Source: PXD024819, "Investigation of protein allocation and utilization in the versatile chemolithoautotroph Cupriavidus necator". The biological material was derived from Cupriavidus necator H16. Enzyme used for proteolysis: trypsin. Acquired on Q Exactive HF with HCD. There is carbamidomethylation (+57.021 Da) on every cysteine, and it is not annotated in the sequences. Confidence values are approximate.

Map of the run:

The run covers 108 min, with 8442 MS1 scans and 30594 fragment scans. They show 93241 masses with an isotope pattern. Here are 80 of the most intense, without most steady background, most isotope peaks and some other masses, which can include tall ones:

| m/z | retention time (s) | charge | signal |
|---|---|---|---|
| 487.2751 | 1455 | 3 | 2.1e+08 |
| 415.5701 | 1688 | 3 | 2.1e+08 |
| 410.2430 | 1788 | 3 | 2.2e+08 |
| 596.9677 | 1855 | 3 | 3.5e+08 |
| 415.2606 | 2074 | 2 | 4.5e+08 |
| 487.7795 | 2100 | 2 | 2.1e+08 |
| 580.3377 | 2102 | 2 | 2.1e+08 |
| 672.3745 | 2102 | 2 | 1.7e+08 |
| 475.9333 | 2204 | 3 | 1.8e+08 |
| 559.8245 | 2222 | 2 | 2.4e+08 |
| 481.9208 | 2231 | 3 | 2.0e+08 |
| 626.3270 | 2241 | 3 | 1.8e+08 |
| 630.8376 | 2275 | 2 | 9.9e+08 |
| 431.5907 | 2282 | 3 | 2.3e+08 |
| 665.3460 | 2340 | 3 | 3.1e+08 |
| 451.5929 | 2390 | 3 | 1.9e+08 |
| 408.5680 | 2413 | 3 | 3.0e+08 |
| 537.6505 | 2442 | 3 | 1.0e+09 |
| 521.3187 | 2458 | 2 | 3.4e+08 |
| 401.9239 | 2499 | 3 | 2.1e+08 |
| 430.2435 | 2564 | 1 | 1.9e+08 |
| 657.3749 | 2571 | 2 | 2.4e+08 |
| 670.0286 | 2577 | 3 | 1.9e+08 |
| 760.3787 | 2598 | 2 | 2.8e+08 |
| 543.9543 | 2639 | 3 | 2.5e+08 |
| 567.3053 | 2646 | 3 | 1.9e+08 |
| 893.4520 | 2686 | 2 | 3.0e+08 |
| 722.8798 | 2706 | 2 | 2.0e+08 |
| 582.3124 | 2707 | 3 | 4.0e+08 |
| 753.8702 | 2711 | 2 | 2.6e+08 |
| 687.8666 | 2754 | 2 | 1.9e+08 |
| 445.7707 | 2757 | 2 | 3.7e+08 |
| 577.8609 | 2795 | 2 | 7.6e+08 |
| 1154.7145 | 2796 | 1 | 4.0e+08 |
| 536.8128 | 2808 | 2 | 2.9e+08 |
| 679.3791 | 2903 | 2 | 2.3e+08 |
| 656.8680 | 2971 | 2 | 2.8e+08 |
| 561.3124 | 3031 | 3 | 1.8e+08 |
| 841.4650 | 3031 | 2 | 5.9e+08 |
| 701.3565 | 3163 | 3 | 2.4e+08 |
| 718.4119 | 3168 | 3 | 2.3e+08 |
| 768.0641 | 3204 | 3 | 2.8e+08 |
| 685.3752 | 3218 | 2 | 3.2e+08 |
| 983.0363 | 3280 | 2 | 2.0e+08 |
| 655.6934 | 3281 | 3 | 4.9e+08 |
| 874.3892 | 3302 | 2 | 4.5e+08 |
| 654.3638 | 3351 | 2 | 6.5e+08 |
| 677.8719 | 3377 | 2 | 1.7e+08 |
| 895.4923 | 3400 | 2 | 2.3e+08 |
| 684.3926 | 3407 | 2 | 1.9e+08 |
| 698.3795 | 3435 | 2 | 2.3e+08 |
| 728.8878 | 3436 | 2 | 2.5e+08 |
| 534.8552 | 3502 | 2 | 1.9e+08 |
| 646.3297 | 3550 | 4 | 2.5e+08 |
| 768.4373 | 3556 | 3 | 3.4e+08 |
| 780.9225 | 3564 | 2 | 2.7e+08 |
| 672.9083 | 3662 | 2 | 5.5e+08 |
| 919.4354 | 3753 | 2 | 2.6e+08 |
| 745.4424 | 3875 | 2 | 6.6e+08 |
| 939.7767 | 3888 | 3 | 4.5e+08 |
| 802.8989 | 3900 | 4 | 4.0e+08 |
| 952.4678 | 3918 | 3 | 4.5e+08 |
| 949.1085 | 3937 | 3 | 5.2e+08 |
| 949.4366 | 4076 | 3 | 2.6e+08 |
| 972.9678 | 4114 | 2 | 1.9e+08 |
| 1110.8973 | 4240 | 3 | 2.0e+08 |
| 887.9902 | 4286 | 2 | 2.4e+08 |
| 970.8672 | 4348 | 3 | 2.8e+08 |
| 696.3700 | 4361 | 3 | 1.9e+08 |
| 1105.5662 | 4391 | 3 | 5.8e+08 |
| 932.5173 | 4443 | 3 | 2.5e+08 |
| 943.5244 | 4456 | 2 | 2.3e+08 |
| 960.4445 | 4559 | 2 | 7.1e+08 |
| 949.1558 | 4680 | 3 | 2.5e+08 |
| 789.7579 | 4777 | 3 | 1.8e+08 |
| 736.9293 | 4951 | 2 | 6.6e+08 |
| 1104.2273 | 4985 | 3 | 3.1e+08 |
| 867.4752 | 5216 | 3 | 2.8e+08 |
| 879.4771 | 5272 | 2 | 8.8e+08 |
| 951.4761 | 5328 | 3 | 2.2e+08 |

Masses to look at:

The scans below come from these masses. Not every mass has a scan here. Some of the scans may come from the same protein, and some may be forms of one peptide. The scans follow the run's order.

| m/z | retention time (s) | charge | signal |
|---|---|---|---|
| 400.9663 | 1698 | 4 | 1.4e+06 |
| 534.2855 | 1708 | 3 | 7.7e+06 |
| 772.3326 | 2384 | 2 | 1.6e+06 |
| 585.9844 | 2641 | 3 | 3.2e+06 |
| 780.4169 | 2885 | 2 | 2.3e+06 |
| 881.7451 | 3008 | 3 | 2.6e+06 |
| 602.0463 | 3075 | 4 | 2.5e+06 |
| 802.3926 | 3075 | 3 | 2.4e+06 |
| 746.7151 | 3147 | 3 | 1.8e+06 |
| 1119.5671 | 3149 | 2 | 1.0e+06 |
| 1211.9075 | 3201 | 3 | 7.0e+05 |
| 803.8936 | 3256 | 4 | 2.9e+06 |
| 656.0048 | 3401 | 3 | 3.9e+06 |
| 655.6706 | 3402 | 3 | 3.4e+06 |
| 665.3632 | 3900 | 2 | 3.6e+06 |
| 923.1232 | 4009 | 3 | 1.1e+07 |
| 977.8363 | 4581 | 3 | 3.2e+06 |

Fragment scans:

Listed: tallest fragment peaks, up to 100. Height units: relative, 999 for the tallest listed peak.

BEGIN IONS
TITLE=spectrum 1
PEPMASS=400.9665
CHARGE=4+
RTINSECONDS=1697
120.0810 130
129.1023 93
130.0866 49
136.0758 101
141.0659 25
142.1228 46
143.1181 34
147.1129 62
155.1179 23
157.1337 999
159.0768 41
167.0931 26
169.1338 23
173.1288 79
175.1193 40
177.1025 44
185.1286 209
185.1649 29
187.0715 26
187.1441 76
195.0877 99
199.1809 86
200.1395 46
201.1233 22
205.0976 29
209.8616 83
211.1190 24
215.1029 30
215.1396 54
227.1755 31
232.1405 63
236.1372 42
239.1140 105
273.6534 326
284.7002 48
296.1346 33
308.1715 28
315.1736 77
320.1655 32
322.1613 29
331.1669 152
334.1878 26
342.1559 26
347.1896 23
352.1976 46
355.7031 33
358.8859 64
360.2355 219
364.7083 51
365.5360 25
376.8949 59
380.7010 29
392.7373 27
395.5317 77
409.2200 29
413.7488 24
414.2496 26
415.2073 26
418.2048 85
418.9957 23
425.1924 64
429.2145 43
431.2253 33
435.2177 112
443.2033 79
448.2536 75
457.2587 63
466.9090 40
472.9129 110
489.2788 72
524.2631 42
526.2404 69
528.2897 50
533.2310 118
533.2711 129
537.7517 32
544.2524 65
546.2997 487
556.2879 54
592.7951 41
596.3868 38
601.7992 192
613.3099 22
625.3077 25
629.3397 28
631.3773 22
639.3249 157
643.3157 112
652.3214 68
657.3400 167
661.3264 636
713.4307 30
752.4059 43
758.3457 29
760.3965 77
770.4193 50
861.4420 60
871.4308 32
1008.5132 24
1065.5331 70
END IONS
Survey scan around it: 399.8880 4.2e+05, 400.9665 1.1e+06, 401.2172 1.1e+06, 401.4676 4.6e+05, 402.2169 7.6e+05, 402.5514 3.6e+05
Candidate sequences: {"ALLTHGFTVDGEGRK": 0.99}
Ions assigned: 120.0810 (Imm-F); 129.1023 (y1-H2O); 130.0866 (y1-NH3); 147.1129 (y1); 157.1337 (a2); 159.0768 (int GE-CO); 167.0931 (int HG-CO); 173.1288 (int TV-CO); 177.1025 (int GF-CO); 185.1286 (b2); 187.0715 (int GE); 187.1441 (int LT-CO); 195.0877 (int HG); 199.1809 (int LL-CO); 201.1233 (int TV); 205.0976 (int GF); 211.1190 (int TH-CO); 215.1029 (int VD); 215.1396 (int LT); 227.1755 (int LL); 236.1372 (y4-H2O 2+); 239.1140 (int TH); 273.6534 (y5 2+); 296.1346 (int THG); 322.1613 (y6-H2O 2+); 331.1669 (y6 2+); 334.1878 (int LTH-H2O); 342.1559 (int HGF); 352.1976 (int LTH); 360.2355 (y3); 380.7010 (y7 2+); 409.2200 (int LTHG); 431.2253 (y8 2+); 435.2177 (y12 3+); 443.2033 (int THGF); 472.9129 (y13 3+); 489.2788 (y4); 524.2631 (y10-H2O 2+); 533.2711 (y10 2+); 546.2997 (y5); 592.7951 (y11-H2O 2+); 601.7992 (y11 2+); 643.3157 (y6-H2O); 652.3214 (y12 2+); 661.3264 (y6); 760.3965 (y7); 861.4420 (y8); 1008.5132 (y9); 1065.5331 (y10)

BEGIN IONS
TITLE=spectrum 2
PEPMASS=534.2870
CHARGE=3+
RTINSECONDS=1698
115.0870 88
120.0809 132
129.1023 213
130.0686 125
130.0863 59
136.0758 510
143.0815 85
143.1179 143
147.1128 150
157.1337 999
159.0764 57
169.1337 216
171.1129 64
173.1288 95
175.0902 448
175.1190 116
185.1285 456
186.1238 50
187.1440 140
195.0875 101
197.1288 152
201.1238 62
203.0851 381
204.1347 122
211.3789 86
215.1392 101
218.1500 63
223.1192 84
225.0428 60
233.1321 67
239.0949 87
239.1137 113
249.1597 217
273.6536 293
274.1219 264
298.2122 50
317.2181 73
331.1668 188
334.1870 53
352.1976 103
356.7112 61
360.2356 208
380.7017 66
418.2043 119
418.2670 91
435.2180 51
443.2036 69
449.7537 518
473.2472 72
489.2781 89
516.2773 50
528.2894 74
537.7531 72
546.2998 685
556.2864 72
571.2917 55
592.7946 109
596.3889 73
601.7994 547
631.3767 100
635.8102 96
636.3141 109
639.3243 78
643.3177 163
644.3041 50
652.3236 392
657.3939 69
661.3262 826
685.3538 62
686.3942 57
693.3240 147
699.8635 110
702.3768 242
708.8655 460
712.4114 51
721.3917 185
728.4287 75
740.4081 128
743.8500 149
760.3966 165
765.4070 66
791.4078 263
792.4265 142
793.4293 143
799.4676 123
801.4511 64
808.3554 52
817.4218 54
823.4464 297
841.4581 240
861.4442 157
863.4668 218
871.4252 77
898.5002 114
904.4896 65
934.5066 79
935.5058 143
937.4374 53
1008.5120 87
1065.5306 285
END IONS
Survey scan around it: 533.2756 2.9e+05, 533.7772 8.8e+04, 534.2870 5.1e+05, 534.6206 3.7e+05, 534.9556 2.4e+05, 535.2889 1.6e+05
The same neutral mass as scan 1, in a different charge state and at about the same time. Recurring here: that scan's y7, y7 2+, y8, y9, y10, y11 2+, y12 2+ and y12 3+.
Candidate sequences: {"ALLTHGFTVDGEGRK": 0.99}
Ions assigned: 120.0809 (Imm-F); 129.1023 (y1-H2O); 130.0863 (y1-NH3); 147.1128 (y1); 157.1337 (a2); 173.1288 (int TV-CO); 185.1285 (b2); 187.1440 (int LT-CO); 195.0875 (int HG); 197.1288 (int LT-H2O); 201.1238 (int TV); 215.1392 (int LT); 239.1137 (int TH); 273.6536 (y5 2+); 298.2122 (b3); 331.1668 (y6 2+); 334.1870 (int LTH-H2O); 352.1976 (int LTH); 360.2356 (y3); 380.7017 (y7 2+); 435.2180 (y12 3+); 443.2036 (int THGF); 489.2781 (y4); 546.2998 (y5); 592.7946 (y11-H2O 2+); 601.7994 (y11 2+); 643.3177 (y6-H2O); 644.3041 (y6-NH3); 652.3236 (y12 2+); 661.3262 (y6); 699.8635 (y13-H2O 2+); 708.8655 (y13 2+); 712.4114 (a7); 740.4081 (b7); 760.3966 (y7); 765.4070 (y14 2+); 823.4464 (b8-H2O); 841.4581 (b8); 861.4442 (y8); 1008.5120 (y9); 1065.5306 (y10)

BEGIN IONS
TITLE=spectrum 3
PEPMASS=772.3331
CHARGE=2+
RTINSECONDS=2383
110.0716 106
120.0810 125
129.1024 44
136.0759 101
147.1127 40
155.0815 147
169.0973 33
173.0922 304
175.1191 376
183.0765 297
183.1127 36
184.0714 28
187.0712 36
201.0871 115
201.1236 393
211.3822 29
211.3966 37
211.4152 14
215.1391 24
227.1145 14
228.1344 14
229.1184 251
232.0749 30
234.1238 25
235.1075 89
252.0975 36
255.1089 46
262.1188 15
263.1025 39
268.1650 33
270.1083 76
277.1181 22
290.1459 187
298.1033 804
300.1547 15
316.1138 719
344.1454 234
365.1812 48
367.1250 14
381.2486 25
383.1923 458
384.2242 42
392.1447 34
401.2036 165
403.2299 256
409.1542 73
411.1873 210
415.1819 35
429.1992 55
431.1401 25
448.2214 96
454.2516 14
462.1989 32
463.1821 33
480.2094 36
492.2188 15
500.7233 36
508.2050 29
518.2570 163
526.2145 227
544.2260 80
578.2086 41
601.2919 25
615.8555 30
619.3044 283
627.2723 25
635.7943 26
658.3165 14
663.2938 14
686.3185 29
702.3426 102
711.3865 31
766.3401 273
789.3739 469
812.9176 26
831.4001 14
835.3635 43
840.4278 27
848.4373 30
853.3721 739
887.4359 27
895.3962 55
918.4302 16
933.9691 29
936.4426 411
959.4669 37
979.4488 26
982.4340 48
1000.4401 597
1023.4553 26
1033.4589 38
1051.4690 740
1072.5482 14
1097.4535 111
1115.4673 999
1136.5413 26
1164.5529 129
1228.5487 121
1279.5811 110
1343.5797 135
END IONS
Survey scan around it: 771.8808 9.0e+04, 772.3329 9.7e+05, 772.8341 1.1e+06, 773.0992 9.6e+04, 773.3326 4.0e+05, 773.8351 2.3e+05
Candidate sequences: {"EADIDFSM[Oxidation]TDIDR": 0.99}
Ions assigned: 120.0810 (Imm-F); 173.0922 (a2); 175.1191 (y1); 183.0765 (b2-H2O); 187.0712 (int AD); 201.0871 (b2); 201.1236 (int DI-CO); 229.1184 (int DI); 235.1075 (int FS); 263.1025 (int DF); 290.1459 (y2); 298.1033 (b3-H2O); 300.1547 (int ADI); 316.1138 (b3); 344.1454 (int DID); 401.2036 (a4); 403.2299 (y3); 411.1873 (b4-H2O); 415.1819 (int ADID); 429.1992 (b4); 500.7233 (y8 2+); 518.2570 (y4); 526.2145 (b5-H2O); 544.2260 (b5); 601.2919 (y5-H2O); 619.3044 (y5); 663.2938 (y11-H2O 2+); 702.3426 (y6-CH4SO); 766.3401 (y6); 789.3739 (y7-CH4SO); 835.3635 (y7-H2O); 853.3721 (y7); 936.4426 (y8-CH4SO); 982.4340 (y8-H2O); 1000.4401 (y8); 1051.4690 (y9-CH4SO); 1097.4535 (y9-H2O); 1115.4673 (y9); 1164.5529 (y10-CH4SO); 1228.5487 (y10); 1279.5811 (y11-CH4SO); 1343.5797 (y11)

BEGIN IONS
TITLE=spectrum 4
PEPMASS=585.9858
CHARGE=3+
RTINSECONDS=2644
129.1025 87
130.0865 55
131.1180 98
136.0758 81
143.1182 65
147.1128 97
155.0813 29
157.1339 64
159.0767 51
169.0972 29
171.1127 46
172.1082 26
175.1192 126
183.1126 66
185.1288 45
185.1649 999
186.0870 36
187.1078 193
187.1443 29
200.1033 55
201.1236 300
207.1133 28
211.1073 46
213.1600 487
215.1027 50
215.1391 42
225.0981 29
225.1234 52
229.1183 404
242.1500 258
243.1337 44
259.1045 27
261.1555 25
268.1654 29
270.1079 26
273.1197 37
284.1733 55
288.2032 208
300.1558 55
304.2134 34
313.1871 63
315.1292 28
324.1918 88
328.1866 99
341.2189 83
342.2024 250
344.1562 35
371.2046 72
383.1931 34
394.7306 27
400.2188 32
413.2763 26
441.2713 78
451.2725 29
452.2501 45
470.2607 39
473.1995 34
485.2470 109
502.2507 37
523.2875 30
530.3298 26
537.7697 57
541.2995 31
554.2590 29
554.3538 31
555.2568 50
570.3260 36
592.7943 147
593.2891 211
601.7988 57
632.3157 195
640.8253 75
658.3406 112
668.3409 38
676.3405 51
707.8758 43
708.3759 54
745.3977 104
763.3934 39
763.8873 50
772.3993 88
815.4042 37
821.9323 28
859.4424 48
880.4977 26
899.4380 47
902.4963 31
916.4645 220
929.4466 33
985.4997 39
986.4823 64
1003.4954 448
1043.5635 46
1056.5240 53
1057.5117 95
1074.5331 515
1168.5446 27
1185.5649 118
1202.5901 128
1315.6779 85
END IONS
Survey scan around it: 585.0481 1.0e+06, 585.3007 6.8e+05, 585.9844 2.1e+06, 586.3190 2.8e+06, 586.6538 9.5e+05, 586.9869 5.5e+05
Candidate sequences: {"IVEVLQASGNLFNSHK": 0.99}
Ions assigned: 129.1025 (y1-H2O); 130.0865 (y1-NH3); 147.1128 (y1); 159.0767 (int AS); 172.1082 (int QA-CO); 185.1649 (a2); 200.1033 (int QA); 201.1236 (int VE-CO); 211.1073 (int VE-H2O); 213.1600 (b2); 225.0981 (int SH); 229.1183 (int VE); 242.1500 (int LQ); 259.1045 (int SGN); 284.1733 (y2); 313.1871 (int LQA); 324.1918 (b3-H2O); 328.1866 (int VEV); 341.2189 (int VLQ); 342.2024 (b3); 344.1562 (int QASG); 371.2046 (y3); 400.2188 (int LQAS); 413.2763 (a4); 441.2713 (b4); 470.2607 (int EVLQ); 485.2470 (y4); 502.2507 (y9 2+); 537.7697 (y10 2+); 554.3538 (b5); 592.7943 (y11-H2O 2+); 593.2891 (y11-NH3 2+); 601.7988 (y11 2+); 632.3157 (y5); 658.3406 (y12 2+); 707.8758 (y13 2+); 708.3759 (y13 2+ M+1); 745.3977 (y6); 763.3934 (y14-H2O 2+); 763.8873 (y14-NH3 2+); 772.3993 (y14 2+); 821.9323 (y15 2+); 859.4424 (y7); 899.4380 (y8-NH3); 916.4645 (y8); 1003.4954 (y9); 1056.5240 (y10-H2O); 1057.5117 (y10-NH3); 1074.5331 (y10); 1185.5649 (y11-NH3); 1202.5901 (y11); 1315.6779 (y12)

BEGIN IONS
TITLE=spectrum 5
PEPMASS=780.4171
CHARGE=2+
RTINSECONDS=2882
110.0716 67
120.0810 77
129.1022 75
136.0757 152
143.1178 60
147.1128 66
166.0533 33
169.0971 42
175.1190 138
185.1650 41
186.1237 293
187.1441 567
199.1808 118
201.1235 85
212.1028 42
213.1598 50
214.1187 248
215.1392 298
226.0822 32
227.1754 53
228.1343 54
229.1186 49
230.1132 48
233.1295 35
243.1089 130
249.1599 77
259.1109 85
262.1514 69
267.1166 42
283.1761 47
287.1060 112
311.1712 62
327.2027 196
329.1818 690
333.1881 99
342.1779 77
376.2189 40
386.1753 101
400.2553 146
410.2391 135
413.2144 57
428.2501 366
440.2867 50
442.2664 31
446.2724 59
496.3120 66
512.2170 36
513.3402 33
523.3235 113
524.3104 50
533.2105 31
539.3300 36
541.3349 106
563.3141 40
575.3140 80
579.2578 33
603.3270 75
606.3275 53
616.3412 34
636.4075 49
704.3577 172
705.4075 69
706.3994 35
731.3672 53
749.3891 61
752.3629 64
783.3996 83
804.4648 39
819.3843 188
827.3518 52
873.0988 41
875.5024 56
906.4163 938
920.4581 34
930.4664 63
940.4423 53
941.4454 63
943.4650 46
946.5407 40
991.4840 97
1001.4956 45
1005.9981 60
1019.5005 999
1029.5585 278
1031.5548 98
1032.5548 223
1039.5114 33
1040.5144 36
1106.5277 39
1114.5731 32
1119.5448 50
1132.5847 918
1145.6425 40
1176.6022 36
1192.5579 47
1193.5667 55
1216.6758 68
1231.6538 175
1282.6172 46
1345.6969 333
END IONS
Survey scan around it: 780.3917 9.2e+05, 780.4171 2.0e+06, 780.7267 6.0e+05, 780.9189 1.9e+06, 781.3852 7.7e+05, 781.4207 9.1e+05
Candidate sequences: {"TINVLLSDEELASR": 0.99}
Ions assigned: 175.1190 (y1); 185.1650 (int VL-CO); 186.1237 (int NV-CO); 187.1441 (a2); 199.1808 (int LL-CO); 201.1235 (int LS); 213.1598 (int VL); 214.1187 (int NV); 215.1392 (b2); 227.1754 (int LL); 228.1343 (int IN); 262.1514 (y2); 311.1712 (b3-H2O); 327.2027 (int INV); 329.1818 (b3); 333.1881 (y3); 400.2553 (a4); 410.2391 (b4-H2O); 428.2501 (b4); 440.2867 (int INVL); 446.2724 (y4); 513.3402 (a5); 523.3235 (b5-H2O); 524.3104 (b5-NH3); 541.3349 (b5); 575.3140 (y5); 636.4075 (b6-H2O); 704.3577 (y6); 819.3843 (y7); 906.4163 (y8); 1001.4956 (y9-H2O); 1019.5005 (y9); 1114.5731 (b10); 1132.5847 (y10); 1231.6538 (y11); 1345.6969 (y12)

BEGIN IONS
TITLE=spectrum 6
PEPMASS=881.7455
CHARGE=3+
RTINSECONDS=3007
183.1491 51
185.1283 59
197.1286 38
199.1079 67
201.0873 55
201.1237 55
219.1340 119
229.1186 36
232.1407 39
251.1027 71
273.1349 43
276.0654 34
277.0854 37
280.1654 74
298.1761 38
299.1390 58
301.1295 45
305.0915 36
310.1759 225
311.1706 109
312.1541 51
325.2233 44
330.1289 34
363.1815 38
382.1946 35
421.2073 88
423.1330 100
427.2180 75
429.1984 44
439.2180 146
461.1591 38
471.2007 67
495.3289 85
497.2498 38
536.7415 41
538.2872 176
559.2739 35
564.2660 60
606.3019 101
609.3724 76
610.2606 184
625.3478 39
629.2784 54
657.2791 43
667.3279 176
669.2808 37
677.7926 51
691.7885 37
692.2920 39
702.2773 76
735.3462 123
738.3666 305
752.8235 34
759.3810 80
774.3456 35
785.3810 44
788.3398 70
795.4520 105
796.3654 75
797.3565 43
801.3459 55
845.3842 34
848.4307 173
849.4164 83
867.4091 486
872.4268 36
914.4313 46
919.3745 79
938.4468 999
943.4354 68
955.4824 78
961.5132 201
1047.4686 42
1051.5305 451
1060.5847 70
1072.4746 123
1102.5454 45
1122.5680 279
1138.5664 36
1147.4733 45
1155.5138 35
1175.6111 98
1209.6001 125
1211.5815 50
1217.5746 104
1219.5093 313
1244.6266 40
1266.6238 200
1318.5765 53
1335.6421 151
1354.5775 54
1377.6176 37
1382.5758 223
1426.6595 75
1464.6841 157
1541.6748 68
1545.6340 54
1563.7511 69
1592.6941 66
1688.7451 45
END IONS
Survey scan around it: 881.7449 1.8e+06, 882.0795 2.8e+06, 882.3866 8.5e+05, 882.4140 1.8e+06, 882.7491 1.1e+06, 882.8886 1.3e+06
Candidate sequences: {"GLKPVNWCFDCGSALAEAEVEYK": 0.99}
Ions assigned: 185.1283 (int AL); 197.1286 (int PV); 201.0873 (int AE); 201.1237 (int EV-CO); 229.1186 (int EV); 273.1349 (int NW-CO); 276.0654 (int DC); 301.1295 (int NW); 305.0915 (int CGS); 310.1759 (y2); 311.1706 (int PVN); 325.2233 (int KPV); 330.1289 (int EAE); 421.2073 (y3-H2O); 423.1330 (int CFD); 429.1984 (int EAEV); 439.2180 (y3); 461.1591 (int NWC); 495.3289 (b5); 497.2498 (int PVNW); 538.2872 (y4); 609.3724 (b6); 657.2791 (int PVNWC); 667.3279 (y5); 738.3666 (y6); 752.8235 (b13-NH3 2+); 788.3398 (b14-NH3 2+); 795.4520 (b7); 867.4091 (y7); 938.4468 (y8); 955.4824 (b8); 1051.5305 (y9); 1102.5454 (b9); 1122.5680 (y10); 1209.6001 (y11); 1217.5746 (b10); 1266.6238 (y12); 1377.6176 (b11); 1426.6595 (y13); 1541.6748 (y14); 1592.6941 (b14); 1688.7451 (y15)
Probable second peptide in the scan: MTTHPVEFEM[Oxidation]YYSL [z=2] - 219.1340 (y2); 382.1946 (y3); 471.2007 (b4); 692.2920 (y5); 796.3654 (b7); 943.4354 (b8); 1072.4746 (b9); 1219.5093 (b10); 1382.5758 (b11); 1545.6340 (b12)

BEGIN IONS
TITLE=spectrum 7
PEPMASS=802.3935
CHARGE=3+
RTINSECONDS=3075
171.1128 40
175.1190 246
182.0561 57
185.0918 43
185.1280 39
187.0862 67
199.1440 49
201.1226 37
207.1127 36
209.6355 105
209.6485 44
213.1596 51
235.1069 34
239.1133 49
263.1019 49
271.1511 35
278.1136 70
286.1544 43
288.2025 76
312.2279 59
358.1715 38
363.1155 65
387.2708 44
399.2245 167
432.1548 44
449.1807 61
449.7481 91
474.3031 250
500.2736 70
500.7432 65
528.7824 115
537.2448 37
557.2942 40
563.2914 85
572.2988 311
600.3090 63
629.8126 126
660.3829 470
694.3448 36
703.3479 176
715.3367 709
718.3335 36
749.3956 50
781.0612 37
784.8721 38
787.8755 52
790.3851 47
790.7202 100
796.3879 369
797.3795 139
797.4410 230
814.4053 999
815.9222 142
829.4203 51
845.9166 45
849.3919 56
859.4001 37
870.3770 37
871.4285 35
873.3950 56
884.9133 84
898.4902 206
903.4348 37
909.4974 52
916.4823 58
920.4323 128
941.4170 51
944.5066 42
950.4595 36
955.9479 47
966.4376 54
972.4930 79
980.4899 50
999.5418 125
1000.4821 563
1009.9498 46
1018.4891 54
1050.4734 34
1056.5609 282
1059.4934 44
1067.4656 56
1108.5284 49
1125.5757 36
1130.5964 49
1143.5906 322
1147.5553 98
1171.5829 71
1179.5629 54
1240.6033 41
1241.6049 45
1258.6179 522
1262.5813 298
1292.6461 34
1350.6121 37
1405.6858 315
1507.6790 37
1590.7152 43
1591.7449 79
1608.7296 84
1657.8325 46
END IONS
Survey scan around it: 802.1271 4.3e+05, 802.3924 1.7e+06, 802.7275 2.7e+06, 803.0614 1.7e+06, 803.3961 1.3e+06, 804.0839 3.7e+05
Candidate sequences: {"NRDTLDVWFDSGTTHWSVIR": 0.99}
Ions assigned: 175.1190 (y1); 213.1596 (int VI); 235.1069 (int FD-CO); 239.1133 (int TH); 263.1019 (int FD); 271.1511 (b2); 286.1544 (int VW); 288.2025 (y2); 358.1715 (b6 2+); 387.2708 (y3); 399.2245 (y6 2+); 449.1807 (int WFD); 449.7481 (y7 2+); 474.3031 (y4); 500.2736 (y8 2+); 500.7432 (b8 2+); 528.7824 (y9 2+); 563.2914 (y10-H2O 2+); 572.2988 (y10 2+); 600.3090 (b5); 629.8126 (y11 2+); 660.3829 (y5); 694.3448 (y12-H2O 2+); 703.3479 (y12 2+); 715.3367 (b6); 787.8755 (y13-NH3 2+); 796.3879 (y13 2+); 797.3795 (b7-NH3); 797.4410 (y6); 814.4053 (b7); 845.9166 (y14 2+); 873.3950 (b15 2+); 898.4902 (y7); 903.4348 (y15 2+); 966.4376 (b16 2+); 972.4930 (a8); 999.5418 (y8); 1000.4821 (b8); 1009.9498 (b17 2+); 1050.4734 (b18-H2O 2+); 1056.5609 (y9); 1059.4934 (b18 2+); 1125.5757 (y10-H2O); 1143.5906 (y10); 1147.5553 (b9); 1240.6033 (y11-H2O); 1241.6049 (y11-H2O M+1); 1258.6179 (y11); 1262.5813 (b10); 1405.6858 (y12); 1507.6790 (b13); 1590.7152 (b14-H2O); 1608.7296 (b14)

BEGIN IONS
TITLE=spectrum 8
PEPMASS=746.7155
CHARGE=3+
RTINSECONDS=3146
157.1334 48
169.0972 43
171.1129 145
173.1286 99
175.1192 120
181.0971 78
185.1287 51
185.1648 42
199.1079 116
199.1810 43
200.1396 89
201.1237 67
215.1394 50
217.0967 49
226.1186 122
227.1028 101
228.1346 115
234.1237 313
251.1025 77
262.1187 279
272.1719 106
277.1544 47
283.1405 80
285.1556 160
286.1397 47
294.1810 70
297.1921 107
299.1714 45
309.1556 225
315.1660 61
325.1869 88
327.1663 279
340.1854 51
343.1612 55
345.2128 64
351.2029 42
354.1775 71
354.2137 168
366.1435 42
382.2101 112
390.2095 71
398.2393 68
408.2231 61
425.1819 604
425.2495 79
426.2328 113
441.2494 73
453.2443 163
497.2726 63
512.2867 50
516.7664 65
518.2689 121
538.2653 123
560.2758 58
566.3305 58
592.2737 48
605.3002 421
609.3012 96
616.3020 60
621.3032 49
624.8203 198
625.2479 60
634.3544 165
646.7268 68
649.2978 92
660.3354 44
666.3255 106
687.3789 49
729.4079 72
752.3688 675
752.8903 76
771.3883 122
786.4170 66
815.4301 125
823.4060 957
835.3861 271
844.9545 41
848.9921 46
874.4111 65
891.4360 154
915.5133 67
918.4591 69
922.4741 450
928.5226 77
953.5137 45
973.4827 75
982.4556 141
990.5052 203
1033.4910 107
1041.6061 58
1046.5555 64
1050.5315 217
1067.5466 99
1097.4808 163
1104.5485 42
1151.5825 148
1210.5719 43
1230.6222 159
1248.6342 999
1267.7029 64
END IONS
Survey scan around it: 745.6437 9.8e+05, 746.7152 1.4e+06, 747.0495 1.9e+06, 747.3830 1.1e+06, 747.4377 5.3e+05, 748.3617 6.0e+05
Candidate sequences: {"NFYLAGPAGVPTQVAFSQNTR": 0.99}
Ions assigned: 157.1334 (int LA-CO); 169.0972 (int PA); 171.1129 (int VA); 175.1192 (y1); 181.0971 (int PT-H2O); 185.1287 (int LA); 199.1079 (int PT); 200.1396 (int QV-CO); 226.1186 (int AGP); 228.1346 (int QV); 234.1237 (a2); 262.1187 (b2); 277.1544 (int YL); 283.1405 (int GPAG); 299.1714 (int QVA); 309.1556 (int PTQ-H2O); 325.1869 (int PAGV); 327.1663 (int PTQ); 390.2095 (y3); 425.1819 (b3); 426.2328 (int VPTQ); 497.2726 (int PTQVA); 516.7664 (y9-H2O 2+); 518.2689 (y4); 538.2653 (b4); 592.2737 (b5-NH3); 605.3002 (y5); 609.3012 (b5); 616.3020 (y11-NH3 2+); 624.8203 (y11 2+); 649.2978 (b6-NH3); 666.3255 (b6); 752.3688 (y6); 823.4060 (y7); 874.4111 (b9-NH3); 891.4360 (b9); 922.4741 (y8); 973.4827 (b10-NH3); 990.5052 (b10); 1050.5315 (y9); 1151.5825 (y10); 1230.6222 (y11-H2O); 1248.6342 (y11)
Probable second peptide in the scan: LIPEILQAQAEIR [z=2] - 687.3789 (y6); 928.5226 (y8); 1041.6061 (y9); 1267.7029 (y11)

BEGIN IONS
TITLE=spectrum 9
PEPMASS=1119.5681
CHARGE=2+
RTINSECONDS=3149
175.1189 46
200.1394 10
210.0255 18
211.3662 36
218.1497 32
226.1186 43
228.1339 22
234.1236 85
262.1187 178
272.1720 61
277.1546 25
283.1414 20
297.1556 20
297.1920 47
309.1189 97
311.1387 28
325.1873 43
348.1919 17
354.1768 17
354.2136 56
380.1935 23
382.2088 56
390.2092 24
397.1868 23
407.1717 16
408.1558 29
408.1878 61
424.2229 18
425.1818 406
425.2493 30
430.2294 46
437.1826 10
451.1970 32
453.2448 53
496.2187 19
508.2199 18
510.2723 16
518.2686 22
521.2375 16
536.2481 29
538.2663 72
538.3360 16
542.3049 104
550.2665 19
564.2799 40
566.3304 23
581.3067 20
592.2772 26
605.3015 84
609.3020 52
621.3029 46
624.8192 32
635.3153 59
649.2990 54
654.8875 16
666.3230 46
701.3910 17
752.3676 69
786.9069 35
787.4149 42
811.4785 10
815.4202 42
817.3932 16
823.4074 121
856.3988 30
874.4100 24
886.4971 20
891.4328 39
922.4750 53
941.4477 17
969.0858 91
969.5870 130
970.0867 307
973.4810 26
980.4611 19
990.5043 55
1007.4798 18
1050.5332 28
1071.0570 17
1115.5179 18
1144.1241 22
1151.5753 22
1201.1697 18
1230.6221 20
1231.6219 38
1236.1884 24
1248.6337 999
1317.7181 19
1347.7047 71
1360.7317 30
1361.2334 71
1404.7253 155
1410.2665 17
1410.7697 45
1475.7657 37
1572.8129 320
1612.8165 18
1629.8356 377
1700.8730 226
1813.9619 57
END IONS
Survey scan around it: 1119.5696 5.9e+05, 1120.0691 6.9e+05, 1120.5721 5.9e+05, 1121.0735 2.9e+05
Same neutral mass as scan 8, at another charge and at about the same time. The peaks in common include scan 8's y5, y6, y7, y8, y9, y10, y11 and y11 2+.
Candidate sequences: {"NFYLAGPAGVPTQVAFSQNTR": 0.99}
Ions assigned: 175.1189 (y1); 200.1394 (int QV-CO); 226.1186 (int AGP); 228.1339 (int QV); 234.1236 (a2); 262.1187 (b2); 277.1546 (int YL); 283.1414 (int GPAG); 297.1556 (int AGPA); 311.1387 (int FY); 325.1873 (int PAGV); 348.1919 (int YLA); 390.2092 (y3); 397.1868 (a3); 407.1717 (b3-H2O); 408.1558 (b3-NH3); 424.2229 (int FYL); 425.1818 (b3); 510.2723 (a4); 518.2686 (y4); 521.2375 (b4-NH3); 538.2663 (b4); 581.3067 (a5); 592.2772 (b5-NH3); 605.3015 (y5); 609.3020 (b5); 624.8192 (y11 2+); 649.2990 (b6-NH3); 666.3230 (b6); 752.3676 (y6); 786.9069 (y15 2+); 787.4149 (y15 2+ M+1); 815.4202 (y16 2+); 817.3932 (b8-NH3); 823.4074 (y7); 874.4100 (b9-NH3); 891.4328 (b9); 922.4750 (y8); 973.4810 (b10-NH3); 990.5043 (b10); 1050.5332 (y9); 1151.5753 (y10); 1230.6221 (y11-H2O); 1248.6337 (y11); 1347.7047 (y12); 1404.7253 (y13); 1475.7657 (y14); 1572.8129 (y15); 1612.8165 (y16-NH3); 1629.8356 (y16); 1700.8730 (y17); 1813.9619 (y18)

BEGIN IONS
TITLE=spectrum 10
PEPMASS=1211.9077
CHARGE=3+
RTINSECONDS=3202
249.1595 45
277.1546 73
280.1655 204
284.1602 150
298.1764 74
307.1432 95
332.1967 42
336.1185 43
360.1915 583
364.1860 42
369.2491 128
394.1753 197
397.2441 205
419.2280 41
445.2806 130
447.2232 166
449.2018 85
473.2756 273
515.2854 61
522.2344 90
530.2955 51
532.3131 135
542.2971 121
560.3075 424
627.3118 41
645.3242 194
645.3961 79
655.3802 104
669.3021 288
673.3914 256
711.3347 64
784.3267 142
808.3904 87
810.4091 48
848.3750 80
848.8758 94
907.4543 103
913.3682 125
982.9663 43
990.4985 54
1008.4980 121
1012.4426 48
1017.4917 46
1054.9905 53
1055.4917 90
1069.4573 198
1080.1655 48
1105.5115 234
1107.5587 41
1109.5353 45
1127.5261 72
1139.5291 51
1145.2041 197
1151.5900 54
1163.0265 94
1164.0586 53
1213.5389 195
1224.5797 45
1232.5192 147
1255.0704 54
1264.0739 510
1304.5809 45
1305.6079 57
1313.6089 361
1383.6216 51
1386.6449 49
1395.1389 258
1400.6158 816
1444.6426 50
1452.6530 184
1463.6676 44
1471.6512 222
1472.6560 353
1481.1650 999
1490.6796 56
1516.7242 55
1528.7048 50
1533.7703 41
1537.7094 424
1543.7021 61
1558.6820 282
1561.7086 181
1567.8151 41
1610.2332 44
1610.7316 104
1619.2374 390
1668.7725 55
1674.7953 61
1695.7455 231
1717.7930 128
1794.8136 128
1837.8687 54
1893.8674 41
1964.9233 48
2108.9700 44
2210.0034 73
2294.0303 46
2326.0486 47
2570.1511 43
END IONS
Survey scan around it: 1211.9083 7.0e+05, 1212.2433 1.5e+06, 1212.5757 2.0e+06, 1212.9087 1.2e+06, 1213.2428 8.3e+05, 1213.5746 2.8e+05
Candidate sequences: {"LSPVYLGDYVTTDTGSGIVHSAPAYGVEDFQSCK": 0.99}
Ions assigned: 249.1595 (int YL-CO); 277.1546 (int YL); 280.1655 (b3-H2O); 284.1602 (int SPV); 298.1764 (b3); 307.1432 (y2); 336.1185 (int GDY); 360.1915 (int PVY); 364.1860 (int YVT); 369.2491 (a4); 394.1753 (y3); 397.2441 (b4); 447.2232 (int SPVY); 449.2018 (int YLGD); 473.2756 (int PVYL); 522.2344 (y4); 530.2955 (int PVYLG); 532.3131 (a5); 542.2971 (b5-H2O); 560.3075 (b5); 645.3242 (int PVYLGD); 645.3961 (a6); 655.3802 (b6-H2O); 669.3021 (y5); 673.3914 (b6); 784.3267 (y6); 848.3750 (y15 2+); 848.8758 (y15 2+ M+1); 913.3682 (y7); 982.9663 (y18 2+); 990.4985 (b9-H2O); 1008.4980 (b9); 1012.4426 (y8); 1054.9905 (y20 2+); 1055.4917 (y20 2+ M+1); 1069.4573 (y9); 1105.5115 (y21 2+); 1145.2041 (y32 3+); 1163.0265 (y22 2+); 1213.5389 (y23 2+); 1232.5192 (y10); 1255.0704 (y24-H2O 2+); 1264.0739 (y24 2+); 1313.6089 (y25 2+); 1395.1389 (y26 2+); 1400.6158 (y12); 1452.6530 (y27 2+); 1471.6512 (y13); 1472.6560 (y28-NH3 2+); 1481.1650 (y28 2+); 1528.7048 (y29-H2O 2+); 1537.7094 (y29 2+); 1558.6820 (y14); 1610.2332 (y30-H2O 2+); 1610.7316 (y30-NH3 2+); 1619.2374 (y30 2+); 1668.7725 (y31 2+); 1695.7455 (y15); 1794.8136 (y16); 1964.9233 (y18); 2108.9700 (y20); 2210.0034 (y21)

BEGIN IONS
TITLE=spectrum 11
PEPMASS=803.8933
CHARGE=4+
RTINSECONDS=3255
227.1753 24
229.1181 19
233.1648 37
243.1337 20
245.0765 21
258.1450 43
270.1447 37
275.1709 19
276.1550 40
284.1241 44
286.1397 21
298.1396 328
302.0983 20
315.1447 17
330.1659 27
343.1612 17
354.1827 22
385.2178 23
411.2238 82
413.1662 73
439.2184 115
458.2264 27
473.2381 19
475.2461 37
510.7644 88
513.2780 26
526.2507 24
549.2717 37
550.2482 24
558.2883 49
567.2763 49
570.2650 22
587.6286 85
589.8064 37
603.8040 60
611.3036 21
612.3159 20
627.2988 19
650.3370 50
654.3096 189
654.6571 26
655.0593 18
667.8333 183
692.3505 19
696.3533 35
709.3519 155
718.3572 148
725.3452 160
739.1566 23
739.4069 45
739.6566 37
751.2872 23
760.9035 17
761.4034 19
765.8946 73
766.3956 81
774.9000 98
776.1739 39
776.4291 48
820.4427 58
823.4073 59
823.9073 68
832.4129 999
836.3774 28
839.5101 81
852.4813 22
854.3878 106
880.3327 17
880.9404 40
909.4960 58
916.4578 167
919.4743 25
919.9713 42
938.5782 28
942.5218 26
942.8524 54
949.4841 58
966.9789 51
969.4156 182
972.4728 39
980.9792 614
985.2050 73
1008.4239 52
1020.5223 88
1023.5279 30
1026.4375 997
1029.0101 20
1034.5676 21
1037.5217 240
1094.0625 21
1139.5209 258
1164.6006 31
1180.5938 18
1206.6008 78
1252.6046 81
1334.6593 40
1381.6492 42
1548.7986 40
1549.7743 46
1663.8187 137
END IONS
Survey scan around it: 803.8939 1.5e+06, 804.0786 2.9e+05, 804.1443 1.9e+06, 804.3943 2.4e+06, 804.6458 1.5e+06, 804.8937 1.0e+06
Candidate sequences: {"RVEQHGIEAWQTLDPAELLGDEASQYEK": 0.99}
Ions assigned: 227.1753 (int LL); 229.1181 (int VE); 243.1337 (int IE); 245.0765 (int DE); 258.1450 (y2-H2O); 276.1550 (y2); 284.1241 (int DPA); 286.1397 (int LGD); 298.1396 (int PAE); 302.0983 (int GDE); 315.1447 (int WQ); 330.1659 (int TLD); 354.1827 (b6 2+); 385.2178 (b3); 411.2238 (int PAEL); 413.1662 (int DPAE); 439.2184 (y3); 458.2264 (int QTLD); 475.2461 (b8 2+); 510.7644 (b9 2+); 513.2780 (b4); 549.2717 (y4-H2O); 550.2482 (y4-NH3); 567.2763 (y4); 570.2650 (y10 2+); 587.6286 (b15 3+); 603.8040 (b10 2+); 611.3036 (b16 3+); 650.3370 (b5); 654.3096 (y5); 667.8333 (b11 2+); 709.3519 (b12-H2O 2+); 718.3572 (b12 2+); 725.3452 (y6); 765.8946 (b13-H2O 2+); 766.3956 (b13-H2O 2+ M+1); 774.9000 (b13 2+); 820.4427 (b7); 823.4073 (b14-H2O 2+); 823.9073 (b14-NH3 2+); 832.4129 (b14 2+); 836.3774 (y7-H2O); 854.3878 (y7); 880.9404 (b15 2+); 916.4578 (b16 2+); 949.4841 (b8); 969.4156 (y8); 972.4728 (b17-NH3 2+); 980.9792 (b17 2+); 1008.4239 (y9-H2O); 1020.5223 (b9); 1026.4375 (y9); 1029.0101 (b18-NH3 2+); 1037.5217 (b18 2+); 1094.0625 (b19 2+); 1139.5209 (y10); 1206.6008 (b10); 1252.6046 (y11); 1334.6593 (b11); 1381.6492 (y12); 1548.7986 (b13); 1663.8187 (b14)

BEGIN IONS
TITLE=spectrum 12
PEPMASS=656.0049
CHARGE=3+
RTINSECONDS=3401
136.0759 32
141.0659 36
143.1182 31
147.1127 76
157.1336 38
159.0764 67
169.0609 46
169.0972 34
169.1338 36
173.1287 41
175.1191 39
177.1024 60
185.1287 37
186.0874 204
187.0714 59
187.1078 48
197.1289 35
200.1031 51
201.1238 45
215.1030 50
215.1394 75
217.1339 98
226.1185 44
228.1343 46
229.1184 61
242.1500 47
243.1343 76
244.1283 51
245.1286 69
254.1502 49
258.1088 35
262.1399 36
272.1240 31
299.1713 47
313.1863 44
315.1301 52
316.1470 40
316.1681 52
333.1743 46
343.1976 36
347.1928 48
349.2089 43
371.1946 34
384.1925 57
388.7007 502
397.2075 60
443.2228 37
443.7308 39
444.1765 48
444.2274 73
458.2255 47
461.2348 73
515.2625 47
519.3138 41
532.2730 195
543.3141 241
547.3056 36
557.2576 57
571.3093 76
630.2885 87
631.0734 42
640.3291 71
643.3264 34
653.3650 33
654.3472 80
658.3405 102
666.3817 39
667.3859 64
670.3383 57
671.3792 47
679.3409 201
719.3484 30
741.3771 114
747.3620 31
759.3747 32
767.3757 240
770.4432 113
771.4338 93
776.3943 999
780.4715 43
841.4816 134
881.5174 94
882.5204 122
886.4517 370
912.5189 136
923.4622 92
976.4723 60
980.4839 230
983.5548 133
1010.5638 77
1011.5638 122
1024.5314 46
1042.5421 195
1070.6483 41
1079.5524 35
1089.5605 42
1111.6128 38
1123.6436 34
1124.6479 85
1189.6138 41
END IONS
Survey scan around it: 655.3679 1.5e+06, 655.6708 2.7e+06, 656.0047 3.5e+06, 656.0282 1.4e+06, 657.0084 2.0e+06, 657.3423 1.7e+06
Candidate sequences: {"DKVDLSIDVGFPFAQADK selected as M+1": 0.99}
Ions assigned: 147.1127 (y1); 159.0764 (int AD-CO); 173.1287 (int LS-CO); 187.0714 (int AD); 187.1078 (int VD-CO); 200.1031 (int AQ); 201.1238 (int LS); 215.1030 (int VD); 217.1339 (int FP-CO); 226.1185 (b2-H2O); 229.1184 (int DL); 244.1283 (b2); 245.1286 (int FP); 262.1399 (y2); 272.1240 (int DVG); 315.1301 (int QAD); 316.1470 (y3-NH3); 316.1681 (int PFA); 333.1743 (y3); 343.1976 (b3); 388.7007 (y7 2+); 443.2228 (y4-H2O); 443.7308 (b8 2+); 444.2274 (int PFAQ); 458.2255 (b4); 461.2348 (y4); 515.2625 (int PFAQA); 532.2730 (y5); 543.3141 (a5); 571.3093 (b5); 630.2885 (int PFAQAD); 640.3291 (b6-H2O); 658.3405 (b6); 679.3409 (y6); 759.3747 (y7-NH3); 776.3943 (y7); 886.4517 (b8); 923.4622 (y8); 980.4839 (y9); 1024.5314 (b10-H2O); 1042.5421 (b10); 1079.5524 (y10); 1189.6138 (b11)

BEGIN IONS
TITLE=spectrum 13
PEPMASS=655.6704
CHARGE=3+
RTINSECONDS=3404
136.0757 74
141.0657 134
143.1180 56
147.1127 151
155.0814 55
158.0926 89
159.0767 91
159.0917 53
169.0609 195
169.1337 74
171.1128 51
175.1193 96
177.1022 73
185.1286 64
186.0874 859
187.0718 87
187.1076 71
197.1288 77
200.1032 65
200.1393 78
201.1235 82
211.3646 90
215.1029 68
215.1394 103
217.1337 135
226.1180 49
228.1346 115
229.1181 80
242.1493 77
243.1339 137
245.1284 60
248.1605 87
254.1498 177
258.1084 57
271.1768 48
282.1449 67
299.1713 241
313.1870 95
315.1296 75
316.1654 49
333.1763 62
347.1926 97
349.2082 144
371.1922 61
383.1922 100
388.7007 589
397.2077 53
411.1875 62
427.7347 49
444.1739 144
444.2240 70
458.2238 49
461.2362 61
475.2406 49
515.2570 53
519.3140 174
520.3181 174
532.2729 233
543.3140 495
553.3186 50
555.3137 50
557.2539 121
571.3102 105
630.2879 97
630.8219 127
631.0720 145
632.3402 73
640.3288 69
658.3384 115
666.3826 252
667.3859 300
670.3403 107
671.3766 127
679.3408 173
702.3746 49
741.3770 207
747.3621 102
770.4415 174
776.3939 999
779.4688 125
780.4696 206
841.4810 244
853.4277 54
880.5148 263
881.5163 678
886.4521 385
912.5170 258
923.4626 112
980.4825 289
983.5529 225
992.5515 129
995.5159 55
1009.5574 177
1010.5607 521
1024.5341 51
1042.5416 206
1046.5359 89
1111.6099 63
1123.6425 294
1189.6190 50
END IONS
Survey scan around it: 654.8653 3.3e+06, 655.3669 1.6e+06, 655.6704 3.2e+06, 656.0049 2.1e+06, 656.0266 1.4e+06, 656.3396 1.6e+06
Candidate sequences: {"DKVDLSIDVGFPFAQADK": 0.99}
Ions assigned: 147.1127 (y1); 226.1180 (b2-H2O); 316.1654 (int PFA); 333.1763 (y3); 388.7007 (y7 2+); 444.2240 (int PFAQ); 458.2238 (b4); 461.2362 (y4); 532.2729 (y5); 571.3102 (b5); 630.2879 (int PFAQAD); 640.3288 (b6-H2O); 658.3384 (b6); 679.3408 (y6); 776.3939 (y7); 886.4521 (b8); 923.4626 (y8); 980.4825 (y9); 1024.5341 (b10-H2O); 1042.5416 (b10); 1189.6190 (b11)
Probable second peptide in the scan: DAQELLAIQAAAVQPVAEK [z=3] - 187.0718 (b2); 315.1296 (b3); 347.1926 (y3); 444.1739 (b4); 543.3140 (y5); 557.2539 (b5); 670.3403 (b6); 671.3766 (y6); 741.3770 (b7); 770.4415 (y7); 841.4810 (y8); 912.5170 (y9); 983.5529 (y10); 1111.6099 (y11)

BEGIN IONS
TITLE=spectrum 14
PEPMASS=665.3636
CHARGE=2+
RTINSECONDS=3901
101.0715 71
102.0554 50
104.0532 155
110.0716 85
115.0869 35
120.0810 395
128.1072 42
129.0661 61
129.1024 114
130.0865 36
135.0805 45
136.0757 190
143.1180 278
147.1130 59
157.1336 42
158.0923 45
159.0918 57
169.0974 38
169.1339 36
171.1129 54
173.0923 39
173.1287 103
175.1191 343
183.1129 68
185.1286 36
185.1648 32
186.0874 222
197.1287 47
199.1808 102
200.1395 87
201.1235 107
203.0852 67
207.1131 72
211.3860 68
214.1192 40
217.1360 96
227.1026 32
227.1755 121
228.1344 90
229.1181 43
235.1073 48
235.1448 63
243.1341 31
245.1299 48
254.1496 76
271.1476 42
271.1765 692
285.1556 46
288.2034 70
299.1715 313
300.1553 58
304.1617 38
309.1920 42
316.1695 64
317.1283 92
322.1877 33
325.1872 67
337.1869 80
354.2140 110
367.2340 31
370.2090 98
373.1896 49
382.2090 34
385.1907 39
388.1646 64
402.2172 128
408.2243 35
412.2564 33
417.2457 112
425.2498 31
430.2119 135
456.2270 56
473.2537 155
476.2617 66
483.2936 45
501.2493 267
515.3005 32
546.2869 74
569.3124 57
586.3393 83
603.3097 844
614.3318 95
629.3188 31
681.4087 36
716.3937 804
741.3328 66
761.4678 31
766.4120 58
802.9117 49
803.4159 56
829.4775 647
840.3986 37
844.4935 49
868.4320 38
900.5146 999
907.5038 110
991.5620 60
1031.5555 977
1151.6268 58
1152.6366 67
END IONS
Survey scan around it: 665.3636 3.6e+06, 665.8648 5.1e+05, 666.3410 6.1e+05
Candidate sequences: {"AGGIMAILGELER": 0.99}
Ions assigned: 101.0715 (a2); 102.0554 (Imm-E); 104.0532 (Imm-M); 129.0661 (b2); 143.1180 (int GI-CO); 157.1336 (int AI-CO); 158.0923 (a3); 171.1129 (int GI); 175.1191 (y1); 185.1286 (int AI); 186.0874 (b3); 199.1808 (int IL-CO); 203.0852 (int MA); 217.1360 (int IM-CO); 227.1755 (int IL); 228.1344 (int GGI); 243.1341 (int EL); 245.1299 (int IM); 271.1765 (a4); 299.1715 (b4); 300.1553 (int LGE); 304.1617 (y2); 316.1695 (int IMA); 373.1896 (int GIMA); 402.2172 (a5); 417.2457 (y3); 430.2119 (b5); 473.2537 (a6); 501.2493 (b6); 546.2869 (y4); 586.3393 (a7); 603.3097 (y5); 614.3318 (b7); 716.3937 (y6); 829.4775 (y7); 900.5146 (y8); 1031.5555 (y9)

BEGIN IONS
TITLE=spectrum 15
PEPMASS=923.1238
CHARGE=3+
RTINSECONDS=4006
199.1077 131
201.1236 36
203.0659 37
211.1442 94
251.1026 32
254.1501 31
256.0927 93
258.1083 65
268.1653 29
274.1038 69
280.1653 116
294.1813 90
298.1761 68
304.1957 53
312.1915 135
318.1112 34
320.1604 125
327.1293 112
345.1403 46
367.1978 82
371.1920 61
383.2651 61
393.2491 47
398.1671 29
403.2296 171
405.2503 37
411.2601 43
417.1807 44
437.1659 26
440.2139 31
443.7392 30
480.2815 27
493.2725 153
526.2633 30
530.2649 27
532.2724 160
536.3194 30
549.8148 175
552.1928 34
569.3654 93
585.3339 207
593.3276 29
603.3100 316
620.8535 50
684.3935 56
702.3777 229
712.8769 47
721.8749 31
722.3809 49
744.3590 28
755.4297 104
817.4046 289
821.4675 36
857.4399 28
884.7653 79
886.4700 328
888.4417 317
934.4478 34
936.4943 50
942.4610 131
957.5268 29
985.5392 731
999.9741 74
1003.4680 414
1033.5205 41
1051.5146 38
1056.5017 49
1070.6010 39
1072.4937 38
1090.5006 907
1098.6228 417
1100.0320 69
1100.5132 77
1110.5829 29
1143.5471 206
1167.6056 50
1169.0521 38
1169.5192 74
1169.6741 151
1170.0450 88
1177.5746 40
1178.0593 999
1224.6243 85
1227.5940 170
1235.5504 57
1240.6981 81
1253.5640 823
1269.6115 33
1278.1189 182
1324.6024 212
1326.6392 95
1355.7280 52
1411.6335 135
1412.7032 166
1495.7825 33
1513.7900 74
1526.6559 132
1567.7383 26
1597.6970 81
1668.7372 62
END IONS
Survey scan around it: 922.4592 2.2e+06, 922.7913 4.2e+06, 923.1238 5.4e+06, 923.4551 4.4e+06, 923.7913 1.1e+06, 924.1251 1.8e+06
Candidate sequences: {"KLDLVDAMVIAADSAYSDADVAEVER selected as M+1": 0.99}
Ions assigned: 203.0659 (int DS); 251.1026 (int YS); 256.0927 (int ADS-H2O); 258.1083 (int AAD); 274.1038 (int ADS); 318.1112 (int DAM); 345.1403 (int AADS); 371.1920 (int IAAD); 403.2296 (y3); 417.1807 (int VDAM); 437.1659 (int DSAY); 443.7392 (b8 2+); 493.2725 (b9 2+); 532.2724 (y4); 549.8148 (b10 2+); 569.3654 (b5); 585.3339 (b11 2+); 603.3100 (y5); 620.8535 (b12 2+); 684.3935 (b6); 702.3777 (y6); 712.8769 (b14-H2O 2+); 721.8749 (b14 2+); 722.3809 (b14 2+ M+1); 755.4297 (b7); 817.4046 (y7); 886.4700 (b8); 888.4417 (y8); 985.5392 (b9); 1003.4680 (y9); 1072.4937 (y10-H2O); 1090.5006 (y10); 1098.6228 (b10); 1235.5504 (y11-H2O); 1240.6981 (b12); 1253.5640 (y11); 1324.6024 (y12); 1355.7280 (b13); 1411.6335 (y13); 1495.7825 (b15-H2O); 1513.7900 (b15); 1526.6559 (y14); 1597.6970 (y15); 1668.7372 (y16)

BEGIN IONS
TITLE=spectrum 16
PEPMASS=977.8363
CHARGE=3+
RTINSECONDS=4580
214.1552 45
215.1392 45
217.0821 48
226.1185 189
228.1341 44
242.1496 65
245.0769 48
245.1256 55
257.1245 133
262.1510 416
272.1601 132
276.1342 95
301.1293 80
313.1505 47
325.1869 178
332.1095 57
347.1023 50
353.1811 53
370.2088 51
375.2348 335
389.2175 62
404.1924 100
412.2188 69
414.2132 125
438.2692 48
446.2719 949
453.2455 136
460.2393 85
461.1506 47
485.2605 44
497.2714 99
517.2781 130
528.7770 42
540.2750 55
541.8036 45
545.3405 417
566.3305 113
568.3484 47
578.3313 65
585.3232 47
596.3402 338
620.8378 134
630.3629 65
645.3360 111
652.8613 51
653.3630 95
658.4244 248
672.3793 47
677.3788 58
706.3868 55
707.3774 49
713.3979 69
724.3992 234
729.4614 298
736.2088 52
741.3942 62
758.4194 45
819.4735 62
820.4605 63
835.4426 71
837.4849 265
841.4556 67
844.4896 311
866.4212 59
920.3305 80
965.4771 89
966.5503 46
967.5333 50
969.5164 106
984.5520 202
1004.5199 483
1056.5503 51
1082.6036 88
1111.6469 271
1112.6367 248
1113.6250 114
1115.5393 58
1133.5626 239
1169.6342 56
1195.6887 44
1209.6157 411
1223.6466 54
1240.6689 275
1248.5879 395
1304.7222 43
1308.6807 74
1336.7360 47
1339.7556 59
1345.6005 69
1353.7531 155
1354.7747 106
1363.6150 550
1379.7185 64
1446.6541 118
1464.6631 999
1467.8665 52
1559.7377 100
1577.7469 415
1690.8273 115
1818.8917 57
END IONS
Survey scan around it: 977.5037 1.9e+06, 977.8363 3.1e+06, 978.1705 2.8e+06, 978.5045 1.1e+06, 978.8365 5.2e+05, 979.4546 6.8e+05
Candidate sequences: {"LASPQVQLFQQLLTDDECDALVALSR selected as M+1": 0.99}
Ions assigned: 214.1552 (int QL-CO); 215.1392 (int LT); 217.0821 (int TD); 226.1185 (int PQ); 228.1341 (int QV); 242.1496 (int QL); 245.0769 (int DE); 245.1256 (y2-NH3); 257.1245 (int QQ); 262.1510 (y2); 272.1601 (b3); 276.1342 (int FQ); 313.1505 (int SPQ); 325.1869 (int PQV); 332.1095 (int TDD); 347.1023 (int CDA); 370.2088 (int QQL); 375.2348 (y3); 389.2175 (int QLF); 404.1924 (int FQQ); 412.2188 (int SPQV); 446.2719 (y4); 453.2455 (int PQVQ); 461.1506 (int TDDE); 497.2714 (b5); 517.2781 (int QLFQ); 545.3405 (y5); 566.3305 (int PQVQL); 568.3484 (a6); 578.3313 (b6-H2O); 596.3402 (b6); 658.4244 (y6); 706.3868 (b7-H2O); 707.3774 (b7-NH3); 713.3979 (int PQVQLF); 724.3992 (b7); 729.4614 (y7); 819.4735 (b8-H2O); 820.4605 (b8-NH3); 837.4849 (b8); 844.4896 (y8); 967.5333 (b9-NH3); 984.5520 (b9); 1004.5199 (y9); 1133.5626 (y10); 1223.6466 (b11-NH3); 1240.6689 (b11); 1248.5879 (y11); 1336.7360 (b12-NH3); 1345.6005 (y12-H2O); 1353.7531 (b12); 1363.6150 (y12); 1446.6541 (y13-H2O); 1464.6631 (y13); 1559.7377 (y14-H2O); 1577.7469 (y14); 1690.8273 (y15); 1818.8917 (y16)

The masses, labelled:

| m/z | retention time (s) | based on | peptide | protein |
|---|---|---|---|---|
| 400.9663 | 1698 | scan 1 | ALLTHGFTVDGEGRK | ileS |
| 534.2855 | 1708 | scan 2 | ALLTHGFTVDGEGRK | ileS |
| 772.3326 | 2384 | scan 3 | EADIDFSM[Oxidation]TDIDR | ilvD |
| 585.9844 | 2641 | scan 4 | IVEVLQASGNLFNSHK | ileS |
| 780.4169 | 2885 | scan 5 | TINVLLSDEELASR | ilvD |
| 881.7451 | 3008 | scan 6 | GLKPVNWCFDCGSALAEAEVEYK | ileS |
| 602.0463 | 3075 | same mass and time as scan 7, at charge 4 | NRDTLDVWFDSGTTHWSVIR | ileS |
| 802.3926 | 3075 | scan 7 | NRDTLDVWFDSGTTHWSVIR | ileS |
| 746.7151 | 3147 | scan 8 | NFYLAGPAGVPTQVAFSQNTR | ilvD |
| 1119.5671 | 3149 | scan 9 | NFYLAGPAGVPTQVAFSQNTR | ilvD |
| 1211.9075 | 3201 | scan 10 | LSPVYLGDYVTTDTGSGIVHSAPAYGVEDFQSCK | ileS |
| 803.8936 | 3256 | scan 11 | RVEQHGIEAWQTLDPAELLGDEASQYEK | ileS |
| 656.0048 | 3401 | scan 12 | DKVDLSIDVGFPFAQADK selected as M+1 | ileS |
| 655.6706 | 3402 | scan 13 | DKVDLSIDVGFPFAQADK | ileS |
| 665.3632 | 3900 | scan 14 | AGGIMAILGELER | ilvD |
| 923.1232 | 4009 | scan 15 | KLDLVDAMVIAADSAYSDADVAEVER selected as M+1 | ilvD |
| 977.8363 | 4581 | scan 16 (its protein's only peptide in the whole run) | LASPQVQLFQQLLTDDECDALVALSR selected as M+1 | phy (rests on one peptide) |

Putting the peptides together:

- Scans 1, 2, 4, 6, 7, 10, 11, 12 and 13: 7 peptides of Isoleucine--tRNA ligase (ileS, Q0K7A0). These scans cover residues 186-226, 327-360, 398-413, 524-571 and 623-637 of its 964 residues.
- Scans 3, 5, 8, 9, 14 and 15: 5 peptides of Dihydroxy-acid dehydratase (ilvD, Q0K4J3). These scans cover residues 167-192, 296-308, 334-346, 381-401 and 560-573 of its 619 residues.